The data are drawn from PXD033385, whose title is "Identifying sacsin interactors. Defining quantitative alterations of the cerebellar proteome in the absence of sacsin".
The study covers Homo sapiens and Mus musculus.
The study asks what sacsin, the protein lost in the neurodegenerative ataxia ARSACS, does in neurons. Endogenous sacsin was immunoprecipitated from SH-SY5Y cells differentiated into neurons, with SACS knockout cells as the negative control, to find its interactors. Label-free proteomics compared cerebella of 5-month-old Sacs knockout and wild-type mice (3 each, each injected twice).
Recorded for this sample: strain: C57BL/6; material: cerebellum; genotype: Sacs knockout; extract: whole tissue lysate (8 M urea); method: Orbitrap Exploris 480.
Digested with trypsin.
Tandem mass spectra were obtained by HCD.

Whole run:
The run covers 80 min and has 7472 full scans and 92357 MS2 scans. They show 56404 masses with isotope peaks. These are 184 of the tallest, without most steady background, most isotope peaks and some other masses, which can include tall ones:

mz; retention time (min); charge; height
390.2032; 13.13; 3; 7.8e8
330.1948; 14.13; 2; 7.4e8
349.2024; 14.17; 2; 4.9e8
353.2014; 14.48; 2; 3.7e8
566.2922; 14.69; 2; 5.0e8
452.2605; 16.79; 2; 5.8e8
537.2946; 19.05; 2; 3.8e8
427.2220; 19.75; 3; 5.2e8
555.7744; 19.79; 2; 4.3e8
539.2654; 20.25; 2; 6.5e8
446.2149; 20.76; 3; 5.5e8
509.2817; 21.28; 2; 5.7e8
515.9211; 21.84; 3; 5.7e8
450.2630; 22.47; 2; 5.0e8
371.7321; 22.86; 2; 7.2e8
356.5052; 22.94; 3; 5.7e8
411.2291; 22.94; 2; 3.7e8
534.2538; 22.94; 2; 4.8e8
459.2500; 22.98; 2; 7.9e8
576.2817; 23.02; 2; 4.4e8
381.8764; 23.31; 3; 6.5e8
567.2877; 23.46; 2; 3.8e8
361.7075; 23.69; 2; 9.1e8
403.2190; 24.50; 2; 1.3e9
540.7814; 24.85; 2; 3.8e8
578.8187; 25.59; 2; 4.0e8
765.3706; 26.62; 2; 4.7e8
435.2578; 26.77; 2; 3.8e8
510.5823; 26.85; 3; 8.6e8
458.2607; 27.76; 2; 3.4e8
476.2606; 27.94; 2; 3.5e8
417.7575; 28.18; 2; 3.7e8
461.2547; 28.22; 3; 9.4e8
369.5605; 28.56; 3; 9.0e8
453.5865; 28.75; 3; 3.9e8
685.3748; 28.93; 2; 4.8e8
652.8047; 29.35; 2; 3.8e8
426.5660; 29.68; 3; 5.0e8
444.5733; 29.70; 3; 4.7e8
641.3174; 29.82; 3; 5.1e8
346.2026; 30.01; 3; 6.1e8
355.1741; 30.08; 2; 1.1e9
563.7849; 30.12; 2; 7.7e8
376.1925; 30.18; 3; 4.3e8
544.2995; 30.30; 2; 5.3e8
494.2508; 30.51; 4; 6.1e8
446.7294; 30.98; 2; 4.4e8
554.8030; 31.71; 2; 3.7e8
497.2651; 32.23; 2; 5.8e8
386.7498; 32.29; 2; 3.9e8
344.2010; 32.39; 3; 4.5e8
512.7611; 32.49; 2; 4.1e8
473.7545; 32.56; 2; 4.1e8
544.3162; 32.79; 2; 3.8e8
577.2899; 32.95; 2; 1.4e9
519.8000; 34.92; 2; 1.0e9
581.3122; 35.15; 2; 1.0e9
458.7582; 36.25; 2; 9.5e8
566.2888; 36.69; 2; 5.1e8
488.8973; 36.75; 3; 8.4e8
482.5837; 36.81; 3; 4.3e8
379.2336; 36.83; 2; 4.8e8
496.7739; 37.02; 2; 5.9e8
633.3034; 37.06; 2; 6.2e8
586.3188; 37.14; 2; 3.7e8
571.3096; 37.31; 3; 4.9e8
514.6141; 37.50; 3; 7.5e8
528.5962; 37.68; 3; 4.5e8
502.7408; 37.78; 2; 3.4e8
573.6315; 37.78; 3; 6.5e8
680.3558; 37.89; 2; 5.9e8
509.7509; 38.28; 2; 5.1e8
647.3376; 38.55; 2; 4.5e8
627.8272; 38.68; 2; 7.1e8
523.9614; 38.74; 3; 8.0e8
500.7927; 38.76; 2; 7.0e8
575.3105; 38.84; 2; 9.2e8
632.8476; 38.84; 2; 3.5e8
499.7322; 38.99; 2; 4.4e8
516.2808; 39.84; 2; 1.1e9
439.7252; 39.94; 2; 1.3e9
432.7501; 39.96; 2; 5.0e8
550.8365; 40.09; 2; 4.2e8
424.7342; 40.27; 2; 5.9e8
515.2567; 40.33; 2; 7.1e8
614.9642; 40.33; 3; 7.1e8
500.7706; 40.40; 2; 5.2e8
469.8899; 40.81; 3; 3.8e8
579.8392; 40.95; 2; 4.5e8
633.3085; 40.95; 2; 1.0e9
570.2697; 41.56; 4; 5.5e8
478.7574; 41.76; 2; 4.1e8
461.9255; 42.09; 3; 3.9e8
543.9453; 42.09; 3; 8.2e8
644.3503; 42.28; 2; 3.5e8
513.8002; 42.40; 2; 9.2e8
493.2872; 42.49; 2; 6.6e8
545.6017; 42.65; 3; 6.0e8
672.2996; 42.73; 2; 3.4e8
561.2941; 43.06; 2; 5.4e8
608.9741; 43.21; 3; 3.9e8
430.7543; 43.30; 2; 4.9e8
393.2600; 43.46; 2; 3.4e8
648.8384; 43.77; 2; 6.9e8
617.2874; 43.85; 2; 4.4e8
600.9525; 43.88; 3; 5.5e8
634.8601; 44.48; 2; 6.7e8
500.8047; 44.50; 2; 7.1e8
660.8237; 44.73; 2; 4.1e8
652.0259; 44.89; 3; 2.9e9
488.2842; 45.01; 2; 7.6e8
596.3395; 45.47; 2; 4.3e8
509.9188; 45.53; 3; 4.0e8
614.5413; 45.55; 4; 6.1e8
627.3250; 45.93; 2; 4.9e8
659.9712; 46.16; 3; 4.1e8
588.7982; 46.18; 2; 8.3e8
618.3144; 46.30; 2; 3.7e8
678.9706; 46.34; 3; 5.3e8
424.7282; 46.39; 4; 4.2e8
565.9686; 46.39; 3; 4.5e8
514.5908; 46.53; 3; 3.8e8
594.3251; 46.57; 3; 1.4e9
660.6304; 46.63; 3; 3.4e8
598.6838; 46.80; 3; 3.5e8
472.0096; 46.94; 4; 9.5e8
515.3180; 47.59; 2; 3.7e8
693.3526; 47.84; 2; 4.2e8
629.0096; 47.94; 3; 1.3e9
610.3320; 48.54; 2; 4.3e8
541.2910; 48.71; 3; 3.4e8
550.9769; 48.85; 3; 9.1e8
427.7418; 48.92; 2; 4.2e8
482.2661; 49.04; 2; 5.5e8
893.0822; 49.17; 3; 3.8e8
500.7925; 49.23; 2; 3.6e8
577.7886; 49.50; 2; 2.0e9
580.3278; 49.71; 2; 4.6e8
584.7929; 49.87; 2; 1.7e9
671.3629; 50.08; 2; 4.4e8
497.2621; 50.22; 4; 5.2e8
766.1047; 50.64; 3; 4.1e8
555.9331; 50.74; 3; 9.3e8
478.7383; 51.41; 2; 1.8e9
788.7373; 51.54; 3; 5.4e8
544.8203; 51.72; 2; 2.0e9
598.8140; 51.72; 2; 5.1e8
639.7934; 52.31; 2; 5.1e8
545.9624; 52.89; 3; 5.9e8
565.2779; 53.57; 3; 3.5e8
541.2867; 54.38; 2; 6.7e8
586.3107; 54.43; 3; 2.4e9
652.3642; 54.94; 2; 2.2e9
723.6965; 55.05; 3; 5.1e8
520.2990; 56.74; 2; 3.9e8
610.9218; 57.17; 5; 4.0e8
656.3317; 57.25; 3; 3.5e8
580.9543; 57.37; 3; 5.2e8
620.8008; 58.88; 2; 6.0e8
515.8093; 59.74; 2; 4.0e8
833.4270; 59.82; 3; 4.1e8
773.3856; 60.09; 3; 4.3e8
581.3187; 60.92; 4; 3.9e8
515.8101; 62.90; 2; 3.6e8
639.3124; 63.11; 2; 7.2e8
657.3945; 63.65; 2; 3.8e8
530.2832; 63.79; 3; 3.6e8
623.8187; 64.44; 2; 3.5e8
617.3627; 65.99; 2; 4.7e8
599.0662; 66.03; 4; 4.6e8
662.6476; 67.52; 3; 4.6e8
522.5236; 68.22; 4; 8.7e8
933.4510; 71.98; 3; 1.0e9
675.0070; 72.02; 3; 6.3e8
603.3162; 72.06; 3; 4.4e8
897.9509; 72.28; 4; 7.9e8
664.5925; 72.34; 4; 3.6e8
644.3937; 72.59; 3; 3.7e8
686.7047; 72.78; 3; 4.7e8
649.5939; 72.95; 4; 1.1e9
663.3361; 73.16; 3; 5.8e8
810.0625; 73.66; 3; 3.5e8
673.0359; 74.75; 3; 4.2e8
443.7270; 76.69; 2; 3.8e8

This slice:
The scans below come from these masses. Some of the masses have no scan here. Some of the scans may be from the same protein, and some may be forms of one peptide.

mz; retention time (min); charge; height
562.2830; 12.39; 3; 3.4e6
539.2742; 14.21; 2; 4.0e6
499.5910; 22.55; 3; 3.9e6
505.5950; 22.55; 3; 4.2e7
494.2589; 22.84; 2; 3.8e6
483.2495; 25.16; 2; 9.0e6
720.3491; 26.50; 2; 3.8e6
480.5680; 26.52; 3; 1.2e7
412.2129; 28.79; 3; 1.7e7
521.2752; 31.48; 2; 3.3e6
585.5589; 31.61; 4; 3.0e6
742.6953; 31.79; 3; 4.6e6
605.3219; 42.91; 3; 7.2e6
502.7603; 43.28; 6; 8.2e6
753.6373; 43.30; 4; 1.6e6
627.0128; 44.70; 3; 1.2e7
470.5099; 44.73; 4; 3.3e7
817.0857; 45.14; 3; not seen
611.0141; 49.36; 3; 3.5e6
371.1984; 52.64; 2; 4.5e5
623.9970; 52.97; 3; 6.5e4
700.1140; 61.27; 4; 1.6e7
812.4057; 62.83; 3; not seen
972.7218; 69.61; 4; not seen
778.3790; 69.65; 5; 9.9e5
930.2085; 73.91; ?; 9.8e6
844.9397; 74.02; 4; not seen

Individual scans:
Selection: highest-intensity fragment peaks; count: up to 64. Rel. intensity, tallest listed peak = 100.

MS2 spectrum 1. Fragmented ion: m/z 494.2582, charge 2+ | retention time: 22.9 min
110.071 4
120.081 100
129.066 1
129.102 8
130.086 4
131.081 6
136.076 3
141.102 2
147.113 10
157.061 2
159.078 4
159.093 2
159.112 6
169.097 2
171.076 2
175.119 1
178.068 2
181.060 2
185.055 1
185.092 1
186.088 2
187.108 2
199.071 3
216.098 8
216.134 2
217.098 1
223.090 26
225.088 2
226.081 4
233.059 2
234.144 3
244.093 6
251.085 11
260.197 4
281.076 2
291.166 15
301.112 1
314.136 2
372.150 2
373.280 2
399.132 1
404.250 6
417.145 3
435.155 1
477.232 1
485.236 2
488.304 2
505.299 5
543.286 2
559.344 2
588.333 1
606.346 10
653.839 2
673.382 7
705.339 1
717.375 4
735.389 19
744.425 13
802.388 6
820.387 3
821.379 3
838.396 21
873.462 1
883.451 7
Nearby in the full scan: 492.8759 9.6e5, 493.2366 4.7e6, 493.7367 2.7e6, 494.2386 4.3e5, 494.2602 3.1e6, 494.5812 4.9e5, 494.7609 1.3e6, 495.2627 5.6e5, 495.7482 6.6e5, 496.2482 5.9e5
Rank 1: NEANADILK
Match probability: 0.99
Protein: RELT-like protein 1 (Rell1, Q8K2J7)
Matched peaks: 147.11 y1, 260.20 y2, 373.28 y3, 488.30 y4, 559.34 y5, 673.38 y6, 744.43 y7, 873.46 y8, 244.09 b2, 129.10 y1-H2O, 130.09 y1-NH3, 226.08 b2-H2O, 216.10 a2

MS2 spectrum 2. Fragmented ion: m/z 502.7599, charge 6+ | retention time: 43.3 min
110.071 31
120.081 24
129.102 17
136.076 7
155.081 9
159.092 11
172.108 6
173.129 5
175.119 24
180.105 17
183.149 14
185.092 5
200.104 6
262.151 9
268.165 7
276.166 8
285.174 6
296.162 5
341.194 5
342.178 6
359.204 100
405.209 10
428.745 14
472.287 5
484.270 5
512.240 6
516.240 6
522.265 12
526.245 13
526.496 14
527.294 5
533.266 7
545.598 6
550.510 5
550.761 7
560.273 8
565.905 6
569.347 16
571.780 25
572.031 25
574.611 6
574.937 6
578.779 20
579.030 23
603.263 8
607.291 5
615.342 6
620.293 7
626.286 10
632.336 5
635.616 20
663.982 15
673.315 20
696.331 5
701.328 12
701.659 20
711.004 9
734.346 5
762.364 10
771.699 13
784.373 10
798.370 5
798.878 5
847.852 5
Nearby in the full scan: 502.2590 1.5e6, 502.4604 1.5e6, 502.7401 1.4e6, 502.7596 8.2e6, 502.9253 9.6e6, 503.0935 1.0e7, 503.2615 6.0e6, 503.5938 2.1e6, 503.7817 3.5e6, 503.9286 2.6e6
Rank 1: QAILGDHPSSFRHDGYGSHGPLLPLPSR
Match probability: 0.90
Protein: Heterogeneous nuclear ribonucleoprotein L-like (Hnrnpll, Q921F4)
Matched peaks: 175.12 y1, 262.15 y2, 359.20 y3, 180.11 y3²⁺, 472.29 y4, 569.35 y5, 285.17 y5²⁺, 484.27 y14³⁺, 200.10 b2, 341.19 y3-H2O, 342.18 y3-NH3, 276.17 y5-H2O²⁺, 296.16 b3-NH3, 172.11 a2, 268.17 internal GPL, 110.07 H immonium, 120.08 F immonium, 136.08 Y immonium

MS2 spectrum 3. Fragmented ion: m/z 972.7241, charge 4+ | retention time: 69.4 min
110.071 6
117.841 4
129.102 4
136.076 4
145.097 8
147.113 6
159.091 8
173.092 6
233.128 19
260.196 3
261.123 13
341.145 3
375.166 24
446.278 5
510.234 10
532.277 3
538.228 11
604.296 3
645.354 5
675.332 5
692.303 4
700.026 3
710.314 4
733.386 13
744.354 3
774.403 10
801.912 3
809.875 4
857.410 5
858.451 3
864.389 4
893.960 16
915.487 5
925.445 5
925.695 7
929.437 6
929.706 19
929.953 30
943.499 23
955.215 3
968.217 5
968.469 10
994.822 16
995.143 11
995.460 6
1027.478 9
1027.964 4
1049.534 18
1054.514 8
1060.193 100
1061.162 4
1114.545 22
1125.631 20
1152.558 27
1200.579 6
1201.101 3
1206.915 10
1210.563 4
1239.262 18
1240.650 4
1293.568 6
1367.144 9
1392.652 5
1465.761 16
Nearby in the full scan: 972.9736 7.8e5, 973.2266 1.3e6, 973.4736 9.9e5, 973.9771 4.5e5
Rank 1: ATPYNYPVPVRDDGNMPDVPSHPQDPLGPSLDWLK
Match probability: 0.99
Protein: NADH dehydrogenase [ubiquinone] 1 alpha subcomplex subunit 3 (Ndufa3, Q9CQ91)
Matched peaks: 147.11 y1, 260.20 y2, 446.28 y3, 915.49 y8, 1125.63 y10, 1240.65 y11, 1465.76 y13, 733.39 y13²⁺, 801.91 y14²⁺, 893.96 y16²⁺, 943.50 y17²⁺, 1049.53 y19²⁺, 700.03 y19³⁺, 1200.58 y22²⁺, 929.44 y25³⁺, 994.82 y27³⁺, 1060.19 y29³⁺, 1114.55 y30³⁺, 1152.56 y31³⁺, 1206.92 y32³⁺, 1239.26 y33³⁺, 929.71 y33⁴⁺, 173.09 b2, 710.31 b6, 129.10 y1-H2O, 692.30 b6-H2O, 145.10 a2, 968.22 precursor-H2O⁴⁺, 968.47 precursor-NH3⁴⁺, 233.13 internal PY-CO, 261.12 internal PY, 341.15 internal PQD, 375.17 internal PYN, 538.23 internal PYNY, 110.07 H immonium, 136.08 Y immonium, 159.09 W immonium, 929.95 y33⁴⁺+i

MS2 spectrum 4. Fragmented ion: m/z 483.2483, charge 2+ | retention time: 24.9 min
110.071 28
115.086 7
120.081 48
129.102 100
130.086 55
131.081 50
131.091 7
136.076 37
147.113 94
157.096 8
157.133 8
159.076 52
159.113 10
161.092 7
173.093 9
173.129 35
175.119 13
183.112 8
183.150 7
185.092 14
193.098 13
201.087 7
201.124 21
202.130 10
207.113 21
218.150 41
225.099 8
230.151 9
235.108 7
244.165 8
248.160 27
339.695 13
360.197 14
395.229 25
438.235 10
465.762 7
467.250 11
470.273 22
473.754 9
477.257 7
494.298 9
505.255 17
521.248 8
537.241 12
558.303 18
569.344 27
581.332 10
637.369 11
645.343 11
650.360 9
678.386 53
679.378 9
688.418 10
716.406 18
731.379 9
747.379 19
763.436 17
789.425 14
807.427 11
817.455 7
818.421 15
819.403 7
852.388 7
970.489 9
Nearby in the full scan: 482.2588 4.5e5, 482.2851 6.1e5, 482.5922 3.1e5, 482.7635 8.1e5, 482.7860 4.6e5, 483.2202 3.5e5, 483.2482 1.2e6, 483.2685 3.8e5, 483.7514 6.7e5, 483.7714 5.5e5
Rank 1: SAEPSVFTK
Match probability: 0.99
Protein: Glutamate receptor 3 (Gria3, Q9Z2W9)
Matched peaks: 147.11 y1, 248.16 y2, 395.23 y3, 494.30 y4, 581.33 y5, 678.39 y6, 339.70 y6²⁺, 807.43 y7, 159.08 b2, 819.40 b8, 129.10 y1-H2O, 130.09 y1-NH3, 230.15 y2-H2O, 789.43 y7-H2O, 131.08 a2, 120.08 F immonium, 131.09 y1-NH3+i

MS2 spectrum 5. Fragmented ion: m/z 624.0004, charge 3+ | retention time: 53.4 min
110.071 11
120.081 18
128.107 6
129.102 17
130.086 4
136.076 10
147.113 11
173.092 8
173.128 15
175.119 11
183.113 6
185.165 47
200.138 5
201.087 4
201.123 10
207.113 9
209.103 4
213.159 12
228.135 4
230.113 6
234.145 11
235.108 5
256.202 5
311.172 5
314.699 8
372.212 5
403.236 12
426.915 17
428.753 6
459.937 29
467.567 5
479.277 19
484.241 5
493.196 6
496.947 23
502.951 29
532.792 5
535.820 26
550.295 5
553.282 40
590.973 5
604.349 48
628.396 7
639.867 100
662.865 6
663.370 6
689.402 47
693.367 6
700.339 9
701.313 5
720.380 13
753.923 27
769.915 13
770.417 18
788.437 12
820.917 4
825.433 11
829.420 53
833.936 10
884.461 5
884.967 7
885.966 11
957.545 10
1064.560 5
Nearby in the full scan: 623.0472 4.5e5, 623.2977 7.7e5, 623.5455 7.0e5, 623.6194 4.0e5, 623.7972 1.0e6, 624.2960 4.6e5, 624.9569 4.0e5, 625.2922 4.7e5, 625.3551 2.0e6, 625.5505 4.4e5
Rank 1: VIC(triox)EVAHITLDRSPLR
Match probability: 0.90
Protein: Tyrosine-protein phosphatase non-receptor type substrate 1 (Sirpa, P97797)
Matched peaks: 175.12 y1, 314.70 y5²⁺, 372.21 y6²⁺, 428.75 y7²⁺, 957.55 y8, 479.28 y8²⁺, 535.82 y9²⁺, 604.35 y10²⁺, 639.87 y11²⁺, 689.40 y12²⁺, 753.92 y13²⁺, 502.95 y13³⁺, 829.42 y14²⁺, 553.28 y14³⁺, 885.97 y15²⁺, 590.97 y15³⁺, 213.16 b2, 493.20 b4, 228.14 y4-NH3²⁺, 185.17 a2, 209.10 internal AH, 110.07 H immonium

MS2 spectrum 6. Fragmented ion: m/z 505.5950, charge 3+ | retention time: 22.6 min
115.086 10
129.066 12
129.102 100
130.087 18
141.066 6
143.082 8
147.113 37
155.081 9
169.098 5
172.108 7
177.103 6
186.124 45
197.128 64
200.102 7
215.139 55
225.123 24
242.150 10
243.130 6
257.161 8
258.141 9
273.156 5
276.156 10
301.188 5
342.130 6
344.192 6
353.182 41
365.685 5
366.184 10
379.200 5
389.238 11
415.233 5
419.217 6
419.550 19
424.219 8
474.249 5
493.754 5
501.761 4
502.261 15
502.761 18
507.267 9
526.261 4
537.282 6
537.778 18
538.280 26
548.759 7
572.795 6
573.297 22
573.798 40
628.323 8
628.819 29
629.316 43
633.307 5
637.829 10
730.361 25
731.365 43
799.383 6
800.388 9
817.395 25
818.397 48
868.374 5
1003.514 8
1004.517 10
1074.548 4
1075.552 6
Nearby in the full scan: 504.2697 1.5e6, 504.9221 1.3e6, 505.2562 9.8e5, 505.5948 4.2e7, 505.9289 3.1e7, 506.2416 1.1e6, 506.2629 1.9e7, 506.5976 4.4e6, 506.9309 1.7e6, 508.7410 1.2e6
Rank 1: ELQAAGKSPEDLEK
Match probability: 0.99
Protein: Glucose-6-phosphate isomerase (Gpi, P06745)
Matched peaks: 147.11 y1, 276.16 y2, 389.24 y3, 633.31 y5, 730.36 y6, 365.69 y6²⁺, 817.40 y7, 501.76 y9²⁺, 537.28 y10²⁺, 572.80 y11²⁺, 243.13 b2, 129.10 y1-H2O, 130.09 y1-NH3, 258.14 y2-H2O, 799.38 y7-H2O, 225.12 b2-H2O, 353.18 b3-H2O, 424.22 b4-H2O, 215.14 a2, 200.10 internal AAG, 257.16 internal AGK, 273.16 internal GKS, 342.13 internal PED, 344.19 internal AGKS

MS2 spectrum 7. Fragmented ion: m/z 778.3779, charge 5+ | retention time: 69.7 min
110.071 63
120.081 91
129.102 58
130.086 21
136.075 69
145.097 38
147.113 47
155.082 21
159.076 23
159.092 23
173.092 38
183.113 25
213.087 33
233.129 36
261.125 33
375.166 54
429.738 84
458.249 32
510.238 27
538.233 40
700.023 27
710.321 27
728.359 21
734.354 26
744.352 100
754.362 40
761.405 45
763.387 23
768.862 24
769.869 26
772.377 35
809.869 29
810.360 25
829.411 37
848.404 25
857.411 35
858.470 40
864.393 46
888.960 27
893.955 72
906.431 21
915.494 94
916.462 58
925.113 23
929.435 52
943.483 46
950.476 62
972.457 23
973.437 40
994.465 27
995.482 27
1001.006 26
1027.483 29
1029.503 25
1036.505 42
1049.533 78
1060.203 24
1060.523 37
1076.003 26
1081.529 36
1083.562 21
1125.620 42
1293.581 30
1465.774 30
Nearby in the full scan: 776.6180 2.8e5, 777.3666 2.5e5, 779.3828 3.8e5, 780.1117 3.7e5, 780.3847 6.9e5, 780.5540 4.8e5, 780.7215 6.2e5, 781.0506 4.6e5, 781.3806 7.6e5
Same neutral mass as scan 3, at another charge and at about the same time. Recurring here: scan 3's y10, y13, y16²⁺, y17²⁺, y19²⁺, y19³⁺, y25³⁺ and y29³⁺.
Rank 1: ATPYNYPVPVRDDGNMPDVPSHPQDPLGPSLDWLK
Match probability: 0.90
Protein: NADH dehydrogenase [ubiquinone] 1 alpha subcomplex subunit 3 (Ndufa3, Q9CQ91)
Matched peaks: 147.11 y1, 761.41 y6, 858.47 y7, 429.74 y7²⁺, 915.49 y8, 458.25 y8²⁺, 1125.62 y10, 1465.77 y13, 893.96 y16²⁺, 943.48 y17²⁺, 1001.01 y18²⁺, 1049.53 y19²⁺, 700.02 y19³⁺, 929.44 y25³⁺, 1060.20 y29³⁺, 173.09 b2, 710.32 b6, 906.43 b8, 129.10 y1-H2O, 130.09 y1-NH3, 155.08 b2-H2O, 145.10 a2, 213.09 internal PD, 233.13 internal PY-CO, 261.13 internal PY, 375.17 internal PYN, 538.23 internal PYNY, 734.35 internal PYNYPV, 110.07 H immonium, 136.08 Y immonium, 159.09 W immonium

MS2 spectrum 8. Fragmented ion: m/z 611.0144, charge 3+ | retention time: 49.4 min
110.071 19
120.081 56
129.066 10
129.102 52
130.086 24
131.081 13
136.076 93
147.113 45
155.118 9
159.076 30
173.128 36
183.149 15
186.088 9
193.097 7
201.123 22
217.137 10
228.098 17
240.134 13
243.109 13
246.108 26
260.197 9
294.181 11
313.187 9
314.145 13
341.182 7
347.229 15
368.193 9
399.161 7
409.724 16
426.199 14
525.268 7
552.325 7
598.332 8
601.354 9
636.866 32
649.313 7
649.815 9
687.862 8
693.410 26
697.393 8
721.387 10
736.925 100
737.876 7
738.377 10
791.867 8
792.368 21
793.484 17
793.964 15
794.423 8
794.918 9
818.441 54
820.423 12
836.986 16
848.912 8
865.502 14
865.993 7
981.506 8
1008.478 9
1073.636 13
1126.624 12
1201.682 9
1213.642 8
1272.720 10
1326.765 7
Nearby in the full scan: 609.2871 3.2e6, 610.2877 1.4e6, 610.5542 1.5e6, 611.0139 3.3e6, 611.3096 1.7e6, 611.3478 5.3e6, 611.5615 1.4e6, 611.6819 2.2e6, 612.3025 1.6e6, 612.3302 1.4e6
Rank 1: TGSISLAQTQDRLISLK
Match probability: 0.99
Protein: Pyruvate dehydrogenase phosphatase regulatory subunit, mitochondrial (Pdpr, Q7TSQ8)
Matched peaks: 147.11 y1, 260.20 y2, 347.23 y3, 1073.64 y9, 1201.68 y10, 601.35 y10²⁺, 1272.72 y11, 636.87 y11²⁺, 693.41 y12²⁺, 736.93 y13²⁺, 836.99 y15²⁺, 865.50 y16²⁺, 159.08 b2, 246.11 b3, 129.10 y1-H2O, 130.09 y1-NH3, 228.10 b3-H2O, 341.18 b4-H2O, 131.08 a2, 313.19 internal LAQ

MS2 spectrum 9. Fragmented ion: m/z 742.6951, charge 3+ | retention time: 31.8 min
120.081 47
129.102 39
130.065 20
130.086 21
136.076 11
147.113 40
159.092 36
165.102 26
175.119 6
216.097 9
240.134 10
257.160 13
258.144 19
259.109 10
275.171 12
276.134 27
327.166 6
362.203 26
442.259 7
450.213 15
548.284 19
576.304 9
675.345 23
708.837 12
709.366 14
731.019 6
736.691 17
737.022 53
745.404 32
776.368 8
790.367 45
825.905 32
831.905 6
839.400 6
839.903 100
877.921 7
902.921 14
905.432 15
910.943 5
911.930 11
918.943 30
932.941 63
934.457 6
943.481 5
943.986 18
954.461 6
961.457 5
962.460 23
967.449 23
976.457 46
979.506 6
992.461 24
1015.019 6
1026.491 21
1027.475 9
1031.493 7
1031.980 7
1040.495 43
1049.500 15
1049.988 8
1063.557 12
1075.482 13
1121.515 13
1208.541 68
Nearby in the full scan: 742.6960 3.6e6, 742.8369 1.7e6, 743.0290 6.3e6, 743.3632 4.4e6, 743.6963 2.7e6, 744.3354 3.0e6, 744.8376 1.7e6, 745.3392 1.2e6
Rank 1: SDRIVTC(cam)GADRNAYVWSQK
Match probability: 0.99
Protein: Actin-related protein 2/3 complex subunit 1A (Arpc1a, Q9R0Q6)
Matched peaks: 147.11 y1, 275.17 y2, 362.20 y3, 548.28 y4, 576.30 y9²⁺, 877.92 y15²⁺, 934.46 y16²⁺, 675.35 y17³⁺, 1075.48 b10, 708.84 b13²⁺, 790.37 b14²⁺, 839.90 b15²⁺, 932.94 b16²⁺, 976.46 b17²⁺, 1040.50 b18²⁺, 129.10 y1-H2O, 130.09 y1-NH3, 257.16 y2-H2O, 258.14 y2-NH3, 967.45 b17-H2O²⁺, 1031.98 b18-NH3²⁺, 736.69 precursor-H2O³⁺, 737.02 precursor-NH3³⁺, 216.10 internal SQ, 136.08 Y immonium, 159.09 W immonium

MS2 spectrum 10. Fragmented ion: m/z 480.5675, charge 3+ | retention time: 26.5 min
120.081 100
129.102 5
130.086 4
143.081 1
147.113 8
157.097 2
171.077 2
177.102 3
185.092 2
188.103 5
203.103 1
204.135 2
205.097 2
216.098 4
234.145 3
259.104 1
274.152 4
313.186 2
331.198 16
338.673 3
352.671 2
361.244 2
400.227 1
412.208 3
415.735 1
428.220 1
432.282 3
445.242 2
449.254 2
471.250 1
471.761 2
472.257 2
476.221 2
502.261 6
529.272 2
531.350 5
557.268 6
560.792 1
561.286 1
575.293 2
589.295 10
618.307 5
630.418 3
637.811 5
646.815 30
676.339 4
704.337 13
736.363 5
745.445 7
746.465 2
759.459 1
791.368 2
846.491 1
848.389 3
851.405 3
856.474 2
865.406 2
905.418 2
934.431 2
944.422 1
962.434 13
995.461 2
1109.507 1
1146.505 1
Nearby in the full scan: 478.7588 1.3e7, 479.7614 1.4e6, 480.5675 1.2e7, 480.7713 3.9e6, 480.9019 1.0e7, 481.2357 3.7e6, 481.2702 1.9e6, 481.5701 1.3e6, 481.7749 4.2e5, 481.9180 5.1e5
Rank 1: FGDRVEFSGNPSK
Match probability: 0.99
Protein: Sodium channel regulatory subunit beta-2 (Scn2b, Q56A07)
Matched peaks: 147.11 y1, 234.15 y2, 331.20 y3, 445.24 y4, 502.26 y5, 589.30 y6, 736.36 y7, 865.41 y8, 560.79 y10²⁺, 618.31 y11²⁺, 646.82 y12²⁺, 205.10 b2, 476.22 b4, 575.29 b5, 704.34 b6, 352.67 b6²⁺, 851.41 b7, 995.46 b9, 1109.51 b10, 129.10 y1-H2O, 130.09 y1-NH3, 313.19 y3-H2O, 157.10 y3-H2O²⁺, 637.81 y12-H2O²⁺, 177.10 a2, 676.34 a6, 185.09 internal PS, 259.10 internal SGN, 120.08 F immonium
Probably mixed in: NTDVVATLK [z=2] - 216.10 b2, 361.24 y3, 432.28 y4, 531.35 y5, 630.42 y6, 745.45 y7, 846.49 y8

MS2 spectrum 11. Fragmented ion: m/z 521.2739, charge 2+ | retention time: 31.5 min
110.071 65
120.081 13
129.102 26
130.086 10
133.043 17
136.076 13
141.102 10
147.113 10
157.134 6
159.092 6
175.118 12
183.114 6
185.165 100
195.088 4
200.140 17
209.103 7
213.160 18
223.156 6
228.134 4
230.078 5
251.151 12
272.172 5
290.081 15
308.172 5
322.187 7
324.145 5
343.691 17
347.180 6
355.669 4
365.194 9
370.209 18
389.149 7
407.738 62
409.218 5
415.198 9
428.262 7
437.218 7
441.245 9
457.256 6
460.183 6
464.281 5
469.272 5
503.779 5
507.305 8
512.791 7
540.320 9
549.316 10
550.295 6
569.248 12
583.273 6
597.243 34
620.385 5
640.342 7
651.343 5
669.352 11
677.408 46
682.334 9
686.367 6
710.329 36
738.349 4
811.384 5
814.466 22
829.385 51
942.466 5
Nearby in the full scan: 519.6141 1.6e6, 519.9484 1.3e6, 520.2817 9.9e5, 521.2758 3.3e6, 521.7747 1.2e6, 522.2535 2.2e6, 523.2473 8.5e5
Rank 1: VIC(cam)EVAHIT
Match probability: 0.99
Protein: Tyrosine-protein phosphatase non-receptor type substrate 1 (Sirpa, P97797)
Matched peaks: 370.21 y3, 441.25 y4, 540.32 y5, 669.35 y6, 829.39 y7, 415.20 y7²⁺, 942.47 y8, 213.16 b2, 651.34 y6-H2O, 811.38 y7-H2O, 185.17 a2, 308.17 internal VAH, 322.19 internal AHI, 389.15 internal C(cam)EV, 460.18 internal C(cam)EVA, 110.07 H immonium, 133.04 C(cam) immonium

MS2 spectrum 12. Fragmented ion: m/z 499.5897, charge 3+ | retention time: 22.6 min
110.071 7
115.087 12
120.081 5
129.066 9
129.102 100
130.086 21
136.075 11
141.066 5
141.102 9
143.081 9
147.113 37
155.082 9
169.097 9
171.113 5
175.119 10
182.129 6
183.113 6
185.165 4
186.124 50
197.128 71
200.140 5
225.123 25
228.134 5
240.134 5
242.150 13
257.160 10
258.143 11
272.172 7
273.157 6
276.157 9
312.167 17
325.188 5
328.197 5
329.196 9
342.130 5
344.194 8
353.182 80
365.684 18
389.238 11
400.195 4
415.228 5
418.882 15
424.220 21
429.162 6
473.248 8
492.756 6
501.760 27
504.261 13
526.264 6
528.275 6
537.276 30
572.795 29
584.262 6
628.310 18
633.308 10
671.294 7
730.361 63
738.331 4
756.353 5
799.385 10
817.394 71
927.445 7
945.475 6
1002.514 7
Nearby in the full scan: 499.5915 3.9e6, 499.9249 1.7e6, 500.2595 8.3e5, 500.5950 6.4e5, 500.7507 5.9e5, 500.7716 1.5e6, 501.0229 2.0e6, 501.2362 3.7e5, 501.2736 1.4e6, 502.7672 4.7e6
Against scan 6, the neutral mass is about 18.02 Da lighter. Shared peaks include scan 6's y3, y5, y6, y6²⁺, y7, y9²⁺, y10²⁺ and y11²⁺.
Rank 1: (pyro)-ELQAAGKSPEDLEK
Match probability: 0.75
Protein: Glucose-6-phosphate isomerase (Gpi, P06745), if the peptide is right
Matched peaks: 147.11 y1, 276.16 y2, 389.24 y3, 504.26 y4, 633.31 y5, 730.36 y6, 365.68 y6²⁺, 817.39 y7, 473.25 y8²⁺, 1002.51 y9, 501.76 y9²⁺, 537.28 y10²⁺, 572.80 y11²⁺, 225.12 b2, 353.18 b3, 424.22 b4, 129.10 y1-H2O, 130.09 y1-NH3, 258.14 y2-H2O, 799.39 y7-H2O, 400.20 y7-H2O²⁺, 492.76 y9-H2O²⁺, 528.28 y10-H2O²⁺, 628.31 y12-NH3²⁺, 197.13 a2, 325.19 a3, 115.09 internal AA-CO, 129.07 internal AG, 143.08 internal AA, 186.12 internal GK, 242.15 internal LQ, 257.16 internal AGK, 273.16 internal GKS, 328.20 internal AAGK, 342.13 internal PED, 344.19 internal AGKS, 429.16 internal SPED

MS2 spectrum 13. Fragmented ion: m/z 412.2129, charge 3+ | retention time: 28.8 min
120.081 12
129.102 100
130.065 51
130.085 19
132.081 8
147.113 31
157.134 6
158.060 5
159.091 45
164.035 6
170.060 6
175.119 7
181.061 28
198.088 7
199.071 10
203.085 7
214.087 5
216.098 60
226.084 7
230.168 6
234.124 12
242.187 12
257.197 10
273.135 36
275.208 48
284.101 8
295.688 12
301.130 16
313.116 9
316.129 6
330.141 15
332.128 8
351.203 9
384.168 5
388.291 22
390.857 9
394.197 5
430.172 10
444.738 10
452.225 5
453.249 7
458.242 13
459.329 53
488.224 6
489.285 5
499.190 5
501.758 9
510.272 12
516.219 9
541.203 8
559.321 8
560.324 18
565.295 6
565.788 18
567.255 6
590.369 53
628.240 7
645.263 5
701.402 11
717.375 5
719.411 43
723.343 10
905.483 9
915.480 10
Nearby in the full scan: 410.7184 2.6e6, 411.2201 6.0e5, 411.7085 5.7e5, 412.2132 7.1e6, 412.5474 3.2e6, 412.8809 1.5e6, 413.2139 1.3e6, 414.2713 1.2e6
Rank 1: SQNWEMAIKK
Match probability: 0.99
Protein: Peptidyl-prolyl cis-trans isomerase D (Ppid, Q9CR16)
Matched peaks: 147.11 y1, 275.21 y2, 388.29 y3, 459.33 y4, 230.17 y4²⁺, 590.37 y5, 295.69 y5²⁺, 719.41 y6, 905.48 y7, 453.25 y7²⁺, 510.27 y8²⁺, 216.10 b2, 330.14 b3, 516.22 b4, 645.26 b5, 129.10 y1-H2O, 130.09 y1-NH3, 257.20 y2-H2O, 701.40 y6-H2O, 351.20 y6-H2O²⁺, 444.74 y7-NH3²⁺, 501.76 y8-NH3²⁺, 565.30 y9-H2O²⁺, 565.79 y9-NH3²⁺, 198.09 b2-H2O, 199.07 b2-NH3, 313.12 b3-NH3, 499.19 b4-NH3, 628.24 b5-NH3, 488.22 a4, 203.09 internal MA, 242.19 internal IK, 273.14 internal NW-CO, 301.13 internal NW, 316.13 internal WE, 332.13 internal EMA, 430.17 internal NWE, 159.09 W immonium

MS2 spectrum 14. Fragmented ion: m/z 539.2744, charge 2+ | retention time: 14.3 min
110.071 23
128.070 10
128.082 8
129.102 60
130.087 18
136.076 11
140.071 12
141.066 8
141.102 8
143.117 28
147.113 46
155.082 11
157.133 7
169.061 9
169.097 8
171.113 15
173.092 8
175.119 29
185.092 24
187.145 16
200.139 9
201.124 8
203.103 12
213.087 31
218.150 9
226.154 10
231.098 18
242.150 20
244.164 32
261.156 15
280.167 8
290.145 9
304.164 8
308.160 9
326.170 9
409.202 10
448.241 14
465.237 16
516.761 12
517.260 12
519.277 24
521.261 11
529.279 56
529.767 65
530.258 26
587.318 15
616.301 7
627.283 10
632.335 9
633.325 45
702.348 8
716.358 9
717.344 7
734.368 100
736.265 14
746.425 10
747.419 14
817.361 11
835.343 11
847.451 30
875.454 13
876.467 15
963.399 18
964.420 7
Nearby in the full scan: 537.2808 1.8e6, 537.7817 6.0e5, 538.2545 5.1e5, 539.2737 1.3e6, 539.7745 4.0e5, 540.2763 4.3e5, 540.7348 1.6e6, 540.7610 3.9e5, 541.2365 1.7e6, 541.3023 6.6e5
Rank 1: ETITNAETAK
Match probability: 0.99
Protein: Glucose-6-phosphate isomerase (Gpi, P06745)
Matched peaks: 147.11 y1, 218.15 y2, 448.24 y4, 519.28 y5, 633.33 y6, 734.37 y7, 847.45 y8, 231.10 b2, 129.10 y1-H2O, 130.09 y1-NH3, 200.14 y2-H2O, 201.12 y2-NH3, 308.16 y6-H2O²⁺, 716.36 y7-H2O, 717.34 y7-NH3, 213.09 b2-H2O, 326.17 b3-H2O, 203.10 a2

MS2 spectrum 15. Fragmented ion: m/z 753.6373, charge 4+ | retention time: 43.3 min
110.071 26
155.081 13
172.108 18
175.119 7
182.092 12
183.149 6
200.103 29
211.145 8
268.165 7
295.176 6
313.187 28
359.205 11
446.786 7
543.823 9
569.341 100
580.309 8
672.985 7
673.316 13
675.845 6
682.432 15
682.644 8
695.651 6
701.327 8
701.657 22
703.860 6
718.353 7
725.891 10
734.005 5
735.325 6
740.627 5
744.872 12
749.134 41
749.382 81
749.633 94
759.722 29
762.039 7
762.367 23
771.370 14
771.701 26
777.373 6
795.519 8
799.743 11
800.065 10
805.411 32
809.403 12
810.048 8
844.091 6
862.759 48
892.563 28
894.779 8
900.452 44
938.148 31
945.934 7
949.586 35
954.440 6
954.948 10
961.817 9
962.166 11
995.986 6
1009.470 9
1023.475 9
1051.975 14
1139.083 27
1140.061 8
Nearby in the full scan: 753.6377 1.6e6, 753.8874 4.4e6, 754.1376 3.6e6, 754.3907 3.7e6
The same neutral mass as scan 2, at another charge and at about the same time. Recurring here: scan 2's b2, y1, y3 and y5.
Rank 1: QAILGDHPSSFRHDGYGSHGPLLPLPSR
Match probability: 0.99
Protein: Heterogeneous nuclear ribonucleoprotein L-like (Hnrnpll, Q921F4)
Matched peaks: 175.12 y1, 359.21 y3, 569.34 y5, 682.43 y6, 892.56 y8, 446.79 y8²⁺, 949.59 y9, 543.82 y10²⁺, 725.89 y14²⁺, 1139.08 y21²⁺, 759.72 y21³⁺, 805.41 y22³⁺, 862.76 y24³⁺, 900.45 y25³⁺, 938.15 y26³⁺, 703.86 y26⁴⁺, 961.82 y27³⁺, 200.10 b2, 313.19 b3, 777.37 b22³⁺, 182.09 b2-H2O, 295.18 b3-H2O, 580.31 b6-H2O, 718.35 b7-NH3, 954.44 b18-H2O²⁺, 1023.48 b19-NH3²⁺, 1051.98 b20-NH3²⁺, 172.11 a2, 749.13 precursor-H2O⁴⁺, 749.38 precursor-NH3⁴⁺, 155.08 internal GP, 183.15 internal PL-CO, 211.15 internal PL, 268.17 internal GPL, 110.07 H immonium, 749.63 precursor-NH3⁴⁺+i, 954.95 b18-H2O²⁺+i

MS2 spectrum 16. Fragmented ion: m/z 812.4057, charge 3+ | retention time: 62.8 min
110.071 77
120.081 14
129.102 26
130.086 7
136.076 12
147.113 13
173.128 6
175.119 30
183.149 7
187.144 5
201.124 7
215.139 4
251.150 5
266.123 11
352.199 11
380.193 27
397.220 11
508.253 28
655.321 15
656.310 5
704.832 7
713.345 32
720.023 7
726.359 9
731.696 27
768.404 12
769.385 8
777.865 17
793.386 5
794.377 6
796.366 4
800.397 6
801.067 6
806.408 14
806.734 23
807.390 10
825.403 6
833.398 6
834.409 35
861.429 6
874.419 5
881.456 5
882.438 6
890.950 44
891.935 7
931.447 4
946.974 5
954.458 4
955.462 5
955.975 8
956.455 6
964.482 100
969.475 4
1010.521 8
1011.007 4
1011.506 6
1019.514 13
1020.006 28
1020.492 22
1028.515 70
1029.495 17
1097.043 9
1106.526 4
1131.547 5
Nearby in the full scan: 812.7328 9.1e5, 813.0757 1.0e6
Rank 1: (ac)-SLHQFLLEPITC(cam)HAWNRDR
Match probability: 0.99
Protein: Actin-related protein 2/3 complex subunit 1A (Arpc1a, Q9R0Q6)
Matched peaks: 175.12 y1, 954.46 y7, 713.35 y11²⁺, 777.87 y12²⁺, 834.41 y13²⁺, 890.95 y14²⁺, 964.48 y15²⁺, 1028.52 y16²⁺, 1097.04 y17²⁺, 731.70 y17³⁺, 380.19 b3, 508.25 b4, 655.32 b5, 768.40 b6, 656.31 y10-NH3²⁺, 704.83 y11-NH3²⁺, 825.40 y13-H2O²⁺, 882.44 y14-NH3²⁺, 955.98 y15-NH3²⁺, 1019.51 y16-H2O²⁺, 1020.01 y16-NH3²⁺, 215.14 a2, 352.20 a3, 806.41 precursor-H2O³⁺, 806.73 precursor-NH3³⁺, 251.15 internal LH, 266.12 internal HQ, 110.07 H immonium, 120.08 F immonium

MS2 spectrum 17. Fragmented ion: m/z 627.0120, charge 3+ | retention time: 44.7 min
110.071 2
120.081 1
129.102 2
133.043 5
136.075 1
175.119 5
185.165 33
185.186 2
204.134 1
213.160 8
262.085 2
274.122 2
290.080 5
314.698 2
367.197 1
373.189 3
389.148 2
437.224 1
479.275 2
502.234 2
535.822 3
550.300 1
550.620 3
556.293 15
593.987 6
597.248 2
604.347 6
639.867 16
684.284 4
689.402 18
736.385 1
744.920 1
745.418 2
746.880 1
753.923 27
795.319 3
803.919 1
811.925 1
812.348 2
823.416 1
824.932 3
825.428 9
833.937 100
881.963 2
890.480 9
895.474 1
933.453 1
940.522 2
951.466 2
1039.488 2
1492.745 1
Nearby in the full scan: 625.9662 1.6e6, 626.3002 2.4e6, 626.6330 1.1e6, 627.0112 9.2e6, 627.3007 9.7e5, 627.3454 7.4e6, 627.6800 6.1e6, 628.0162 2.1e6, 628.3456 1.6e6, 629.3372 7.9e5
Compared with scan 5, the neutral mass is about 9.03 Da heavier. The peaks in common include scan 5's y1, y5²⁺, y8²⁺, y9²⁺, y10²⁺, y11²⁺, y12²⁺ and y13²⁺. Shifted by that mass, divided by the ion's charge: scan 5's b4 to 502.23, y14²⁺ to 833.94, y14³⁺ to 556.29, y15²⁺ to 890.48, y15³⁺ to 593.99.
Rank 1: VIC(cam)EVAHITLDRSPLR
Match probability: 0.99
Protein: Tyrosine-protein phosphatase non-receptor type substrate 1 (Sirpa, P97797)
Matched peaks: 175.12 y1, 314.70 y5²⁺, 479.28 y8²⁺, 535.82 y9²⁺, 604.35 y10²⁺, 639.87 y11²⁺, 689.40 y12²⁺, 753.92 y13²⁺, 833.94 y14²⁺, 556.29 y14³⁺, 890.48 y15²⁺, 593.99 y15³⁺, 213.16 b2, 373.19 b3, 502.23 b4, 940.52 y8-NH3, 744.92 y13-H2O²⁺, 824.93 y14-H2O²⁺, 825.43 y14-NH3²⁺, 881.96 y15-NH3²⁺, 185.17 a2, 262.09 internal C(cam)E-CO, 274.12 internal IC(cam), 290.08 internal C(cam)E, 389.15 internal C(cam)EV, 110.07 H immonium, 133.04 C(cam) immonium, 745.42 y13-H2O²⁺+i
Probably mixed in: WLHGLESQIQSDDYGK [z=3] - 204.13 y2, 367.20 y3, 597.25 y5, 684.28 y6, 951.47 b8

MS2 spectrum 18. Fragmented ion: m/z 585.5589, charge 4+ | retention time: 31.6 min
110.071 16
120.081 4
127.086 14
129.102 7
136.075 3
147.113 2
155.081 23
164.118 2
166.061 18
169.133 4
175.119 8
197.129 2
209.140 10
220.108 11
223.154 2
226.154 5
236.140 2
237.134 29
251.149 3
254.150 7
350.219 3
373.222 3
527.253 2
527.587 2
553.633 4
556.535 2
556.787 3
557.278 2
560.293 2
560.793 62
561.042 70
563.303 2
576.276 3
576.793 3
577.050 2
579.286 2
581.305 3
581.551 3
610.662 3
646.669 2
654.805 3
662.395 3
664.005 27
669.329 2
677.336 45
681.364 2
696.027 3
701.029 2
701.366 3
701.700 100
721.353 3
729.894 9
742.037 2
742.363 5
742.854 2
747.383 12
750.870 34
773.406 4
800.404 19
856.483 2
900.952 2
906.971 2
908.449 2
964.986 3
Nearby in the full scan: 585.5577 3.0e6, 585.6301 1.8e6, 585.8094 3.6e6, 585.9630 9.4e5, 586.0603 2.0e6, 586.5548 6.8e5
Rank 1: VHLC(cam)QRSPGSQGVRDFIVQR
Match probability: 0.99
Protein: NADH dehydrogenase [ubiquinone] 1 alpha subcomplex subunit 2 (Ndufa2, Q9CQ75)
Matched peaks: 175.12 y1, 662.40 y5, 681.36 y12²⁺, 729.89 y13²⁺, 773.41 y14²⁺, 610.66 y16³⁺, 664.01 y17³⁺, 701.70 y18³⁺, 747.38 y19³⁺, 560.79 y19⁴⁺, 237.13 b2, 350.22 b3, 646.67 b17³⁺, 906.97 y16-NH3²⁺, 209.14 a2, 581.31 precursor-NH3⁴⁺, 110.07 H immonium, 120.08 F immonium, 561.04 y19⁴⁺+i, 581.55 precursor-NH3⁴⁺+i

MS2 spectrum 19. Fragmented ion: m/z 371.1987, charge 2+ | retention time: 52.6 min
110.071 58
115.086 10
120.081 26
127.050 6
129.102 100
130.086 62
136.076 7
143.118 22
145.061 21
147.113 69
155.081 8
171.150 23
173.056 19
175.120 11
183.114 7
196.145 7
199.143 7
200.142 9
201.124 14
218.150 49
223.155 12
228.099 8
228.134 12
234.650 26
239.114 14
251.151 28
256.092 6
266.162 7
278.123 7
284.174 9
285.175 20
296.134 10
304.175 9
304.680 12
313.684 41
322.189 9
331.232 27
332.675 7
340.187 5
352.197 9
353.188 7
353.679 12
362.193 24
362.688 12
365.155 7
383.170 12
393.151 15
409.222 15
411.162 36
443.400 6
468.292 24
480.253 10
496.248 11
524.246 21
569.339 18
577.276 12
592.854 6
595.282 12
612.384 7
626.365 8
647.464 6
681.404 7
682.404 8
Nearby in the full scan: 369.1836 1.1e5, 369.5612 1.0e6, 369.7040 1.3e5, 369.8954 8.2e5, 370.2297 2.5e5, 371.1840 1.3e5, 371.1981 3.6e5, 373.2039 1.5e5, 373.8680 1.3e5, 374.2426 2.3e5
Rank 1: DGTHIAK
Match probability: 0.99
Protein: Glucose-6-phosphate isomerase (Gpi, P06745)
Matched peaks: 147.11 y1, 218.15 y2, 331.23 y3, 468.29 y4, 234.65 y4²⁺, 569.34 y5, 285.18 y5²⁺, 626.37 y6, 313.68 y6²⁺, 173.06 b2, 411.16 b4, 524.25 b5, 595.28 b6, 129.10 y1-H2O, 130.09 y1-NH3, 201.12 y2-NH3, 304.68 y6-H2O²⁺, 256.09 b3-H2O, 393.15 b4-H2O, 577.28 b6-H2O, 145.06 a2, 383.17 a4, 496.25 a5, 362.19 precursor-H2O²⁺, 362.69 precursor-NH3²⁺, 223.16 internal HI-CO, 239.11 internal TH, 251.15 internal HI, 278.12 internal GTH-H2O, 296.13 internal GTH, 322.19 internal HIA, 352.20 internal THI, 409.22 internal GTHI, 110.07 H immonium

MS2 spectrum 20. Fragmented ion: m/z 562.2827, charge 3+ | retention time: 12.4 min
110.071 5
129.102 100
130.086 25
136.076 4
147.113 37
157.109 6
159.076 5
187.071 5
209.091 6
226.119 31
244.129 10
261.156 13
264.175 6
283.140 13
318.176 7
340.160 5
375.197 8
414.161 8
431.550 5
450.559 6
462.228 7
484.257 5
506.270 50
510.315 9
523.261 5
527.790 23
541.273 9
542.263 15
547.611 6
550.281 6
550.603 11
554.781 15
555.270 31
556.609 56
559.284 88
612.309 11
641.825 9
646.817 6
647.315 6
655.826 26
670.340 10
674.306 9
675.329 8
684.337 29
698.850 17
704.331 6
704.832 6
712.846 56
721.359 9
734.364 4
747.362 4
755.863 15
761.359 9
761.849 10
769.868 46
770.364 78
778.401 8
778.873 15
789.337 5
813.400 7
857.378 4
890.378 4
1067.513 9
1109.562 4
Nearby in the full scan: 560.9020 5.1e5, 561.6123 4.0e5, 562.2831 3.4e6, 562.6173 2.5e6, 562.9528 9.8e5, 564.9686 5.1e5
Rank 1: RITRPGNTDDPSGGNK
Match probability: 0.99
Protein: Heterogeneous nuclear ribonucleoprotein L-like (Hnrnpll, Q921F4)
Matched peaks: 147.11 y1, 261.16 y2, 318.18 y3, 375.20 y4, 462.23 y5, 559.28 y6, 674.31 y7, 789.34 y8, 890.38 y9, 264.18 b4²⁺, 506.27 b9²⁺, 612.31 b11²⁺, 655.83 b12²⁺, 684.34 b13²⁺, 712.85 b14²⁺, 769.87 b15²⁺, 129.10 y1-H2O, 130.09 y1-NH3, 244.13 y2-NH3, 541.27 y6-H2O, 755.86 y15-H2O²⁺, 510.32 b4-NH3, 554.78 b10-H2O²⁺, 555.27 b10-NH3²⁺, 646.82 b12-H2O²⁺, 647.32 b12-NH3²⁺, 675.33 b13-H2O²⁺, 704.33 b14-NH3²⁺, 761.36 b15-NH3²⁺, 556.61 precursor-NH3³⁺, 704.83 b14-NH3²⁺+i, 770.36 b15²⁺+i

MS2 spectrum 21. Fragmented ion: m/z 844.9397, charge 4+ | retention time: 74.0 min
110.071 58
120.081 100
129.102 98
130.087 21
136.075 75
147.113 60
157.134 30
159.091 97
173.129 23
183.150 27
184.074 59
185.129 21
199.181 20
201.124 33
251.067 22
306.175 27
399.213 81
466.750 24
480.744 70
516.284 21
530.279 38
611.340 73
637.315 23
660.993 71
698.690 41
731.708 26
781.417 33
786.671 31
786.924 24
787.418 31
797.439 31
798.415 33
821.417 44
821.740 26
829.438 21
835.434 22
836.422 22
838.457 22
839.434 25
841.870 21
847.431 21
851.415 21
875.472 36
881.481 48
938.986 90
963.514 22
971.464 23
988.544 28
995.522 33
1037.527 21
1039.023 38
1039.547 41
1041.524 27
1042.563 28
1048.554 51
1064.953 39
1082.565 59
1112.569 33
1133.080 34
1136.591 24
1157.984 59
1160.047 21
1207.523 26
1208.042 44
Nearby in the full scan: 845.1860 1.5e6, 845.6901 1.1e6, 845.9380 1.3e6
Rank 1: NPPVILYDEATSSLDSITEETILGAMRDVVK
Match probability: 0.90
Protein: Iron-sulfur clusters transporter ABCB7, mitochondrial (Abcb7, Q61102)
Matched peaks: 147.11 y1, 173.13 y3²⁺, 875.47 y8, 988.54 y9, 781.42 y14²⁺, 881.48 y16²⁺, 938.99 y17²⁺, 995.52 y18²⁺, 1082.57 y20²⁺, 1133.08 y21²⁺, 1041.52 b9, 1112.57 b10, 129.10 y1-H2O, 130.09 y1-NH3, 829.44 y15-NH3²⁺, 136.08 Y immonium

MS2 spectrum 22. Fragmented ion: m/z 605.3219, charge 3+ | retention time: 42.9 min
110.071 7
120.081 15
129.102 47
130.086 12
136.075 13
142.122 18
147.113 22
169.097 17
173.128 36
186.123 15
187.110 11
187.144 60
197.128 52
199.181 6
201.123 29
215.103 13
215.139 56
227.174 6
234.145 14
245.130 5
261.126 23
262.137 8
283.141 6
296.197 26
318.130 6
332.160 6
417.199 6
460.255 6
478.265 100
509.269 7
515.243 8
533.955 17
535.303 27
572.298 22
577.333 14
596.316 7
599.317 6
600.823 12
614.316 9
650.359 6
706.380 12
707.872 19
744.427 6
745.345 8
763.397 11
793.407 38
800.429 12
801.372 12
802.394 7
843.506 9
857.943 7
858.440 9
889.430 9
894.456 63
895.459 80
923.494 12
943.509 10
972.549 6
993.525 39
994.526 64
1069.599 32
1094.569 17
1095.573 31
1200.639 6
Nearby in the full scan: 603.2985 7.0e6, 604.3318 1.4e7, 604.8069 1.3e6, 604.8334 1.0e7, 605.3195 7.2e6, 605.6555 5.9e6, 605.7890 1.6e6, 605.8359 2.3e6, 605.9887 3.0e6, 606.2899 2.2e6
Rank 1: VDGKDVMPEVNRVLDK
Match probability: 0.99
Protein: Glucose-6-phosphate isomerase (Gpi, P06745)
Matched peaks: 147.11 y1, 262.14 y2, 843.51 y7, 972.55 y8, 1069.60 y9, 535.30 y9²⁺, 1200.64 y10, 600.82 y10²⁺, 650.36 y11²⁺, 707.87 y12²⁺, 800.43 y14²⁺, 533.96 y14³⁺, 857.94 y15²⁺, 572.30 y15³⁺, 215.10 b2, 515.24 b5, 614.32 b6, 129.10 y1-H2O, 130.09 y1-NH3, 478.27 y8-NH3²⁺, 187.11 a2, 599.32 precursor-H2O³⁺, 596.32 internal PEVNR, 858.44 y15²⁺+i
Probably mixed in: ITVTSEVPFSK [z=2] - 215.14 b2, 234.15 y2, 577.33 y5, 706.38 y6, 793.41 y7, 894.46 y8, 993.53 y9, 1094.57 y10

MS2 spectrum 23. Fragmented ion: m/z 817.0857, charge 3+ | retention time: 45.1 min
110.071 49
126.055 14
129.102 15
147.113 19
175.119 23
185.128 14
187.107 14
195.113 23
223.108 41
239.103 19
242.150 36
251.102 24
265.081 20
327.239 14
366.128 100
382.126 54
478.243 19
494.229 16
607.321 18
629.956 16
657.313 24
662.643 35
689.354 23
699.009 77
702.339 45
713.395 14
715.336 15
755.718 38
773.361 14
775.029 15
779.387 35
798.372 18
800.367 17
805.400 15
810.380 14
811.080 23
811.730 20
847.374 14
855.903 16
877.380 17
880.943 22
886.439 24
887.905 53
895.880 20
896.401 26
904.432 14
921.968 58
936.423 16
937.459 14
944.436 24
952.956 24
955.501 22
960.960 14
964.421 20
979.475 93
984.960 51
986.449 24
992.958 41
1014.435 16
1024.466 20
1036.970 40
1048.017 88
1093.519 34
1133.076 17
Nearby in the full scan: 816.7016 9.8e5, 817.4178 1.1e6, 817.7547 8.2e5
Rank 1: LAGLHDAILRMPHGYDTQVGER
Match probability: 0.90
Protein: Iron-sulfur clusters transporter ABCB7, mitochondrial (Abcb7, Q61102)
Matched peaks: 175.12 y1, 689.35 y6, 1024.47 y9, 773.36 y13²⁺, 886.44 y15²⁺, 921.97 y16²⁺, 979.48 y17²⁺, 1048.02 y18²⁺, 1133.08 y20²⁺, 779.39 y21³⁺, 185.13 b2, 242.15 b3, 607.32 b6, 713.40 b13²⁺, 880.94 b16²⁺, 811.08 precursor-H2O³⁺, 110.07 H immonium

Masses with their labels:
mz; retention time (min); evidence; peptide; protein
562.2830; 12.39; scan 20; RITRPGNTDDPSGGNK; Hnrnpll
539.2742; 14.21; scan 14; ETITNAETAK; Gpi
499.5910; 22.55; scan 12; (pyro)-ELQAAGKSPEDLEK (uncertain); Gpi, if the peptide is right
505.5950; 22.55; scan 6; ELQAAGKSPEDLEK; Gpi
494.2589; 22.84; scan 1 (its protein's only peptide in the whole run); NEANADILK; Rell1 (rests on one peptide)
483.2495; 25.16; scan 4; SAEPSVFTK; Gria3
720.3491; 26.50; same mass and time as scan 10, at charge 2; FGDRVEFSGNPSK; Scn2b
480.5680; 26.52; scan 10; FGDRVEFSGNPSK; Scn2b
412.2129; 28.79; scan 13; SQNWEMAIKK; Ppid
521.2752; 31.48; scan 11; VIC(cam)EVAHIT; Sirpa
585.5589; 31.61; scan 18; VHLC(cam)QRSPGSQGVRDFIVQR; Ndufa2
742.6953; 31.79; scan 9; SDRIVTC(cam)GADRNAYVWSQK; Arpc1a
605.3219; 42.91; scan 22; VDGKDVMPEVNRVLDK; Gpi
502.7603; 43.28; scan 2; QAILGDHPSSFRHDGYGSHGPLLPLPSR; Hnrnpll
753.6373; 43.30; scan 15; QAILGDHPSSFRHDGYGSHGPLLPLPSR; Hnrnpll
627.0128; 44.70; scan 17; VIC(cam)EVAHITLDRSPLR; Sirpa
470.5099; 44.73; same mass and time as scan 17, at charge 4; VIC(cam)EVAHITLDRSPLR; Sirpa
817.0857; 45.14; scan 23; LAGLHDAILRMPHGYDTQVGER; Abcb7
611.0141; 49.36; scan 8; TGSISLAQTQDRLISLK; Pdpr
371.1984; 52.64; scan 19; DGTHIAK; Gpi
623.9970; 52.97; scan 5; VIC(triox)EVAHITLDRSPLR; Sirpa
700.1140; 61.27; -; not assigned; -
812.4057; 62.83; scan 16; (ac)-SLHQFLLEPITC(cam)HAWNRDR; Arpc1a
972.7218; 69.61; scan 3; ATPYNYPVPVRDDGNMPDVPSHPQDPLGPSLDWLK; Ndufa3
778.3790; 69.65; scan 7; ATPYNYPVPVRDDGNMPDVPSHPQDPLGPSLDWLK; Ndufa3
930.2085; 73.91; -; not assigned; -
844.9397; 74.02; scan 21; NPPVILYDEATSSLDSITEETILGAMRDVVK; Abcb7

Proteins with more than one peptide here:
- Scans 2, 15 and 20: 2 peptides of Heterogeneous nuclear ribonucleoprotein L-like (Hnrnpll, Q921F4). These scans cover residues 201-216 and 325-352 of its 591 residues.
- Scans 5, 11 and 17: 2 peptides of Tyrosine-protein phosphatase non-receptor type substrate 1 (Sirpa, P97797). These scans cover residues 227-242 of its 513 residues.
- Scans 6, 14, 19 and 22: 4 peptides of Glucose-6-phosphate isomerase (Gpi, P06745). These scans cover residues 113-128, 188-194, 217-226 and 448-461 of its 558 residues. Scan 12 may belong here too.
- Scans 9 and 16: 2 peptides of Actin-related protein 2/3 complex subunit 1A (Arpc1a, Q9R0Q6). These scans cover residues 2-20 and 64-82 of its 370 residues.
- Scans 21 and 23: 2 peptides of Iron-sulfur clusters transporter ABCB7, mitochondrial (Abcb7, Q61102). These scans cover residues 584-605 and 626-656 of its 752 residues.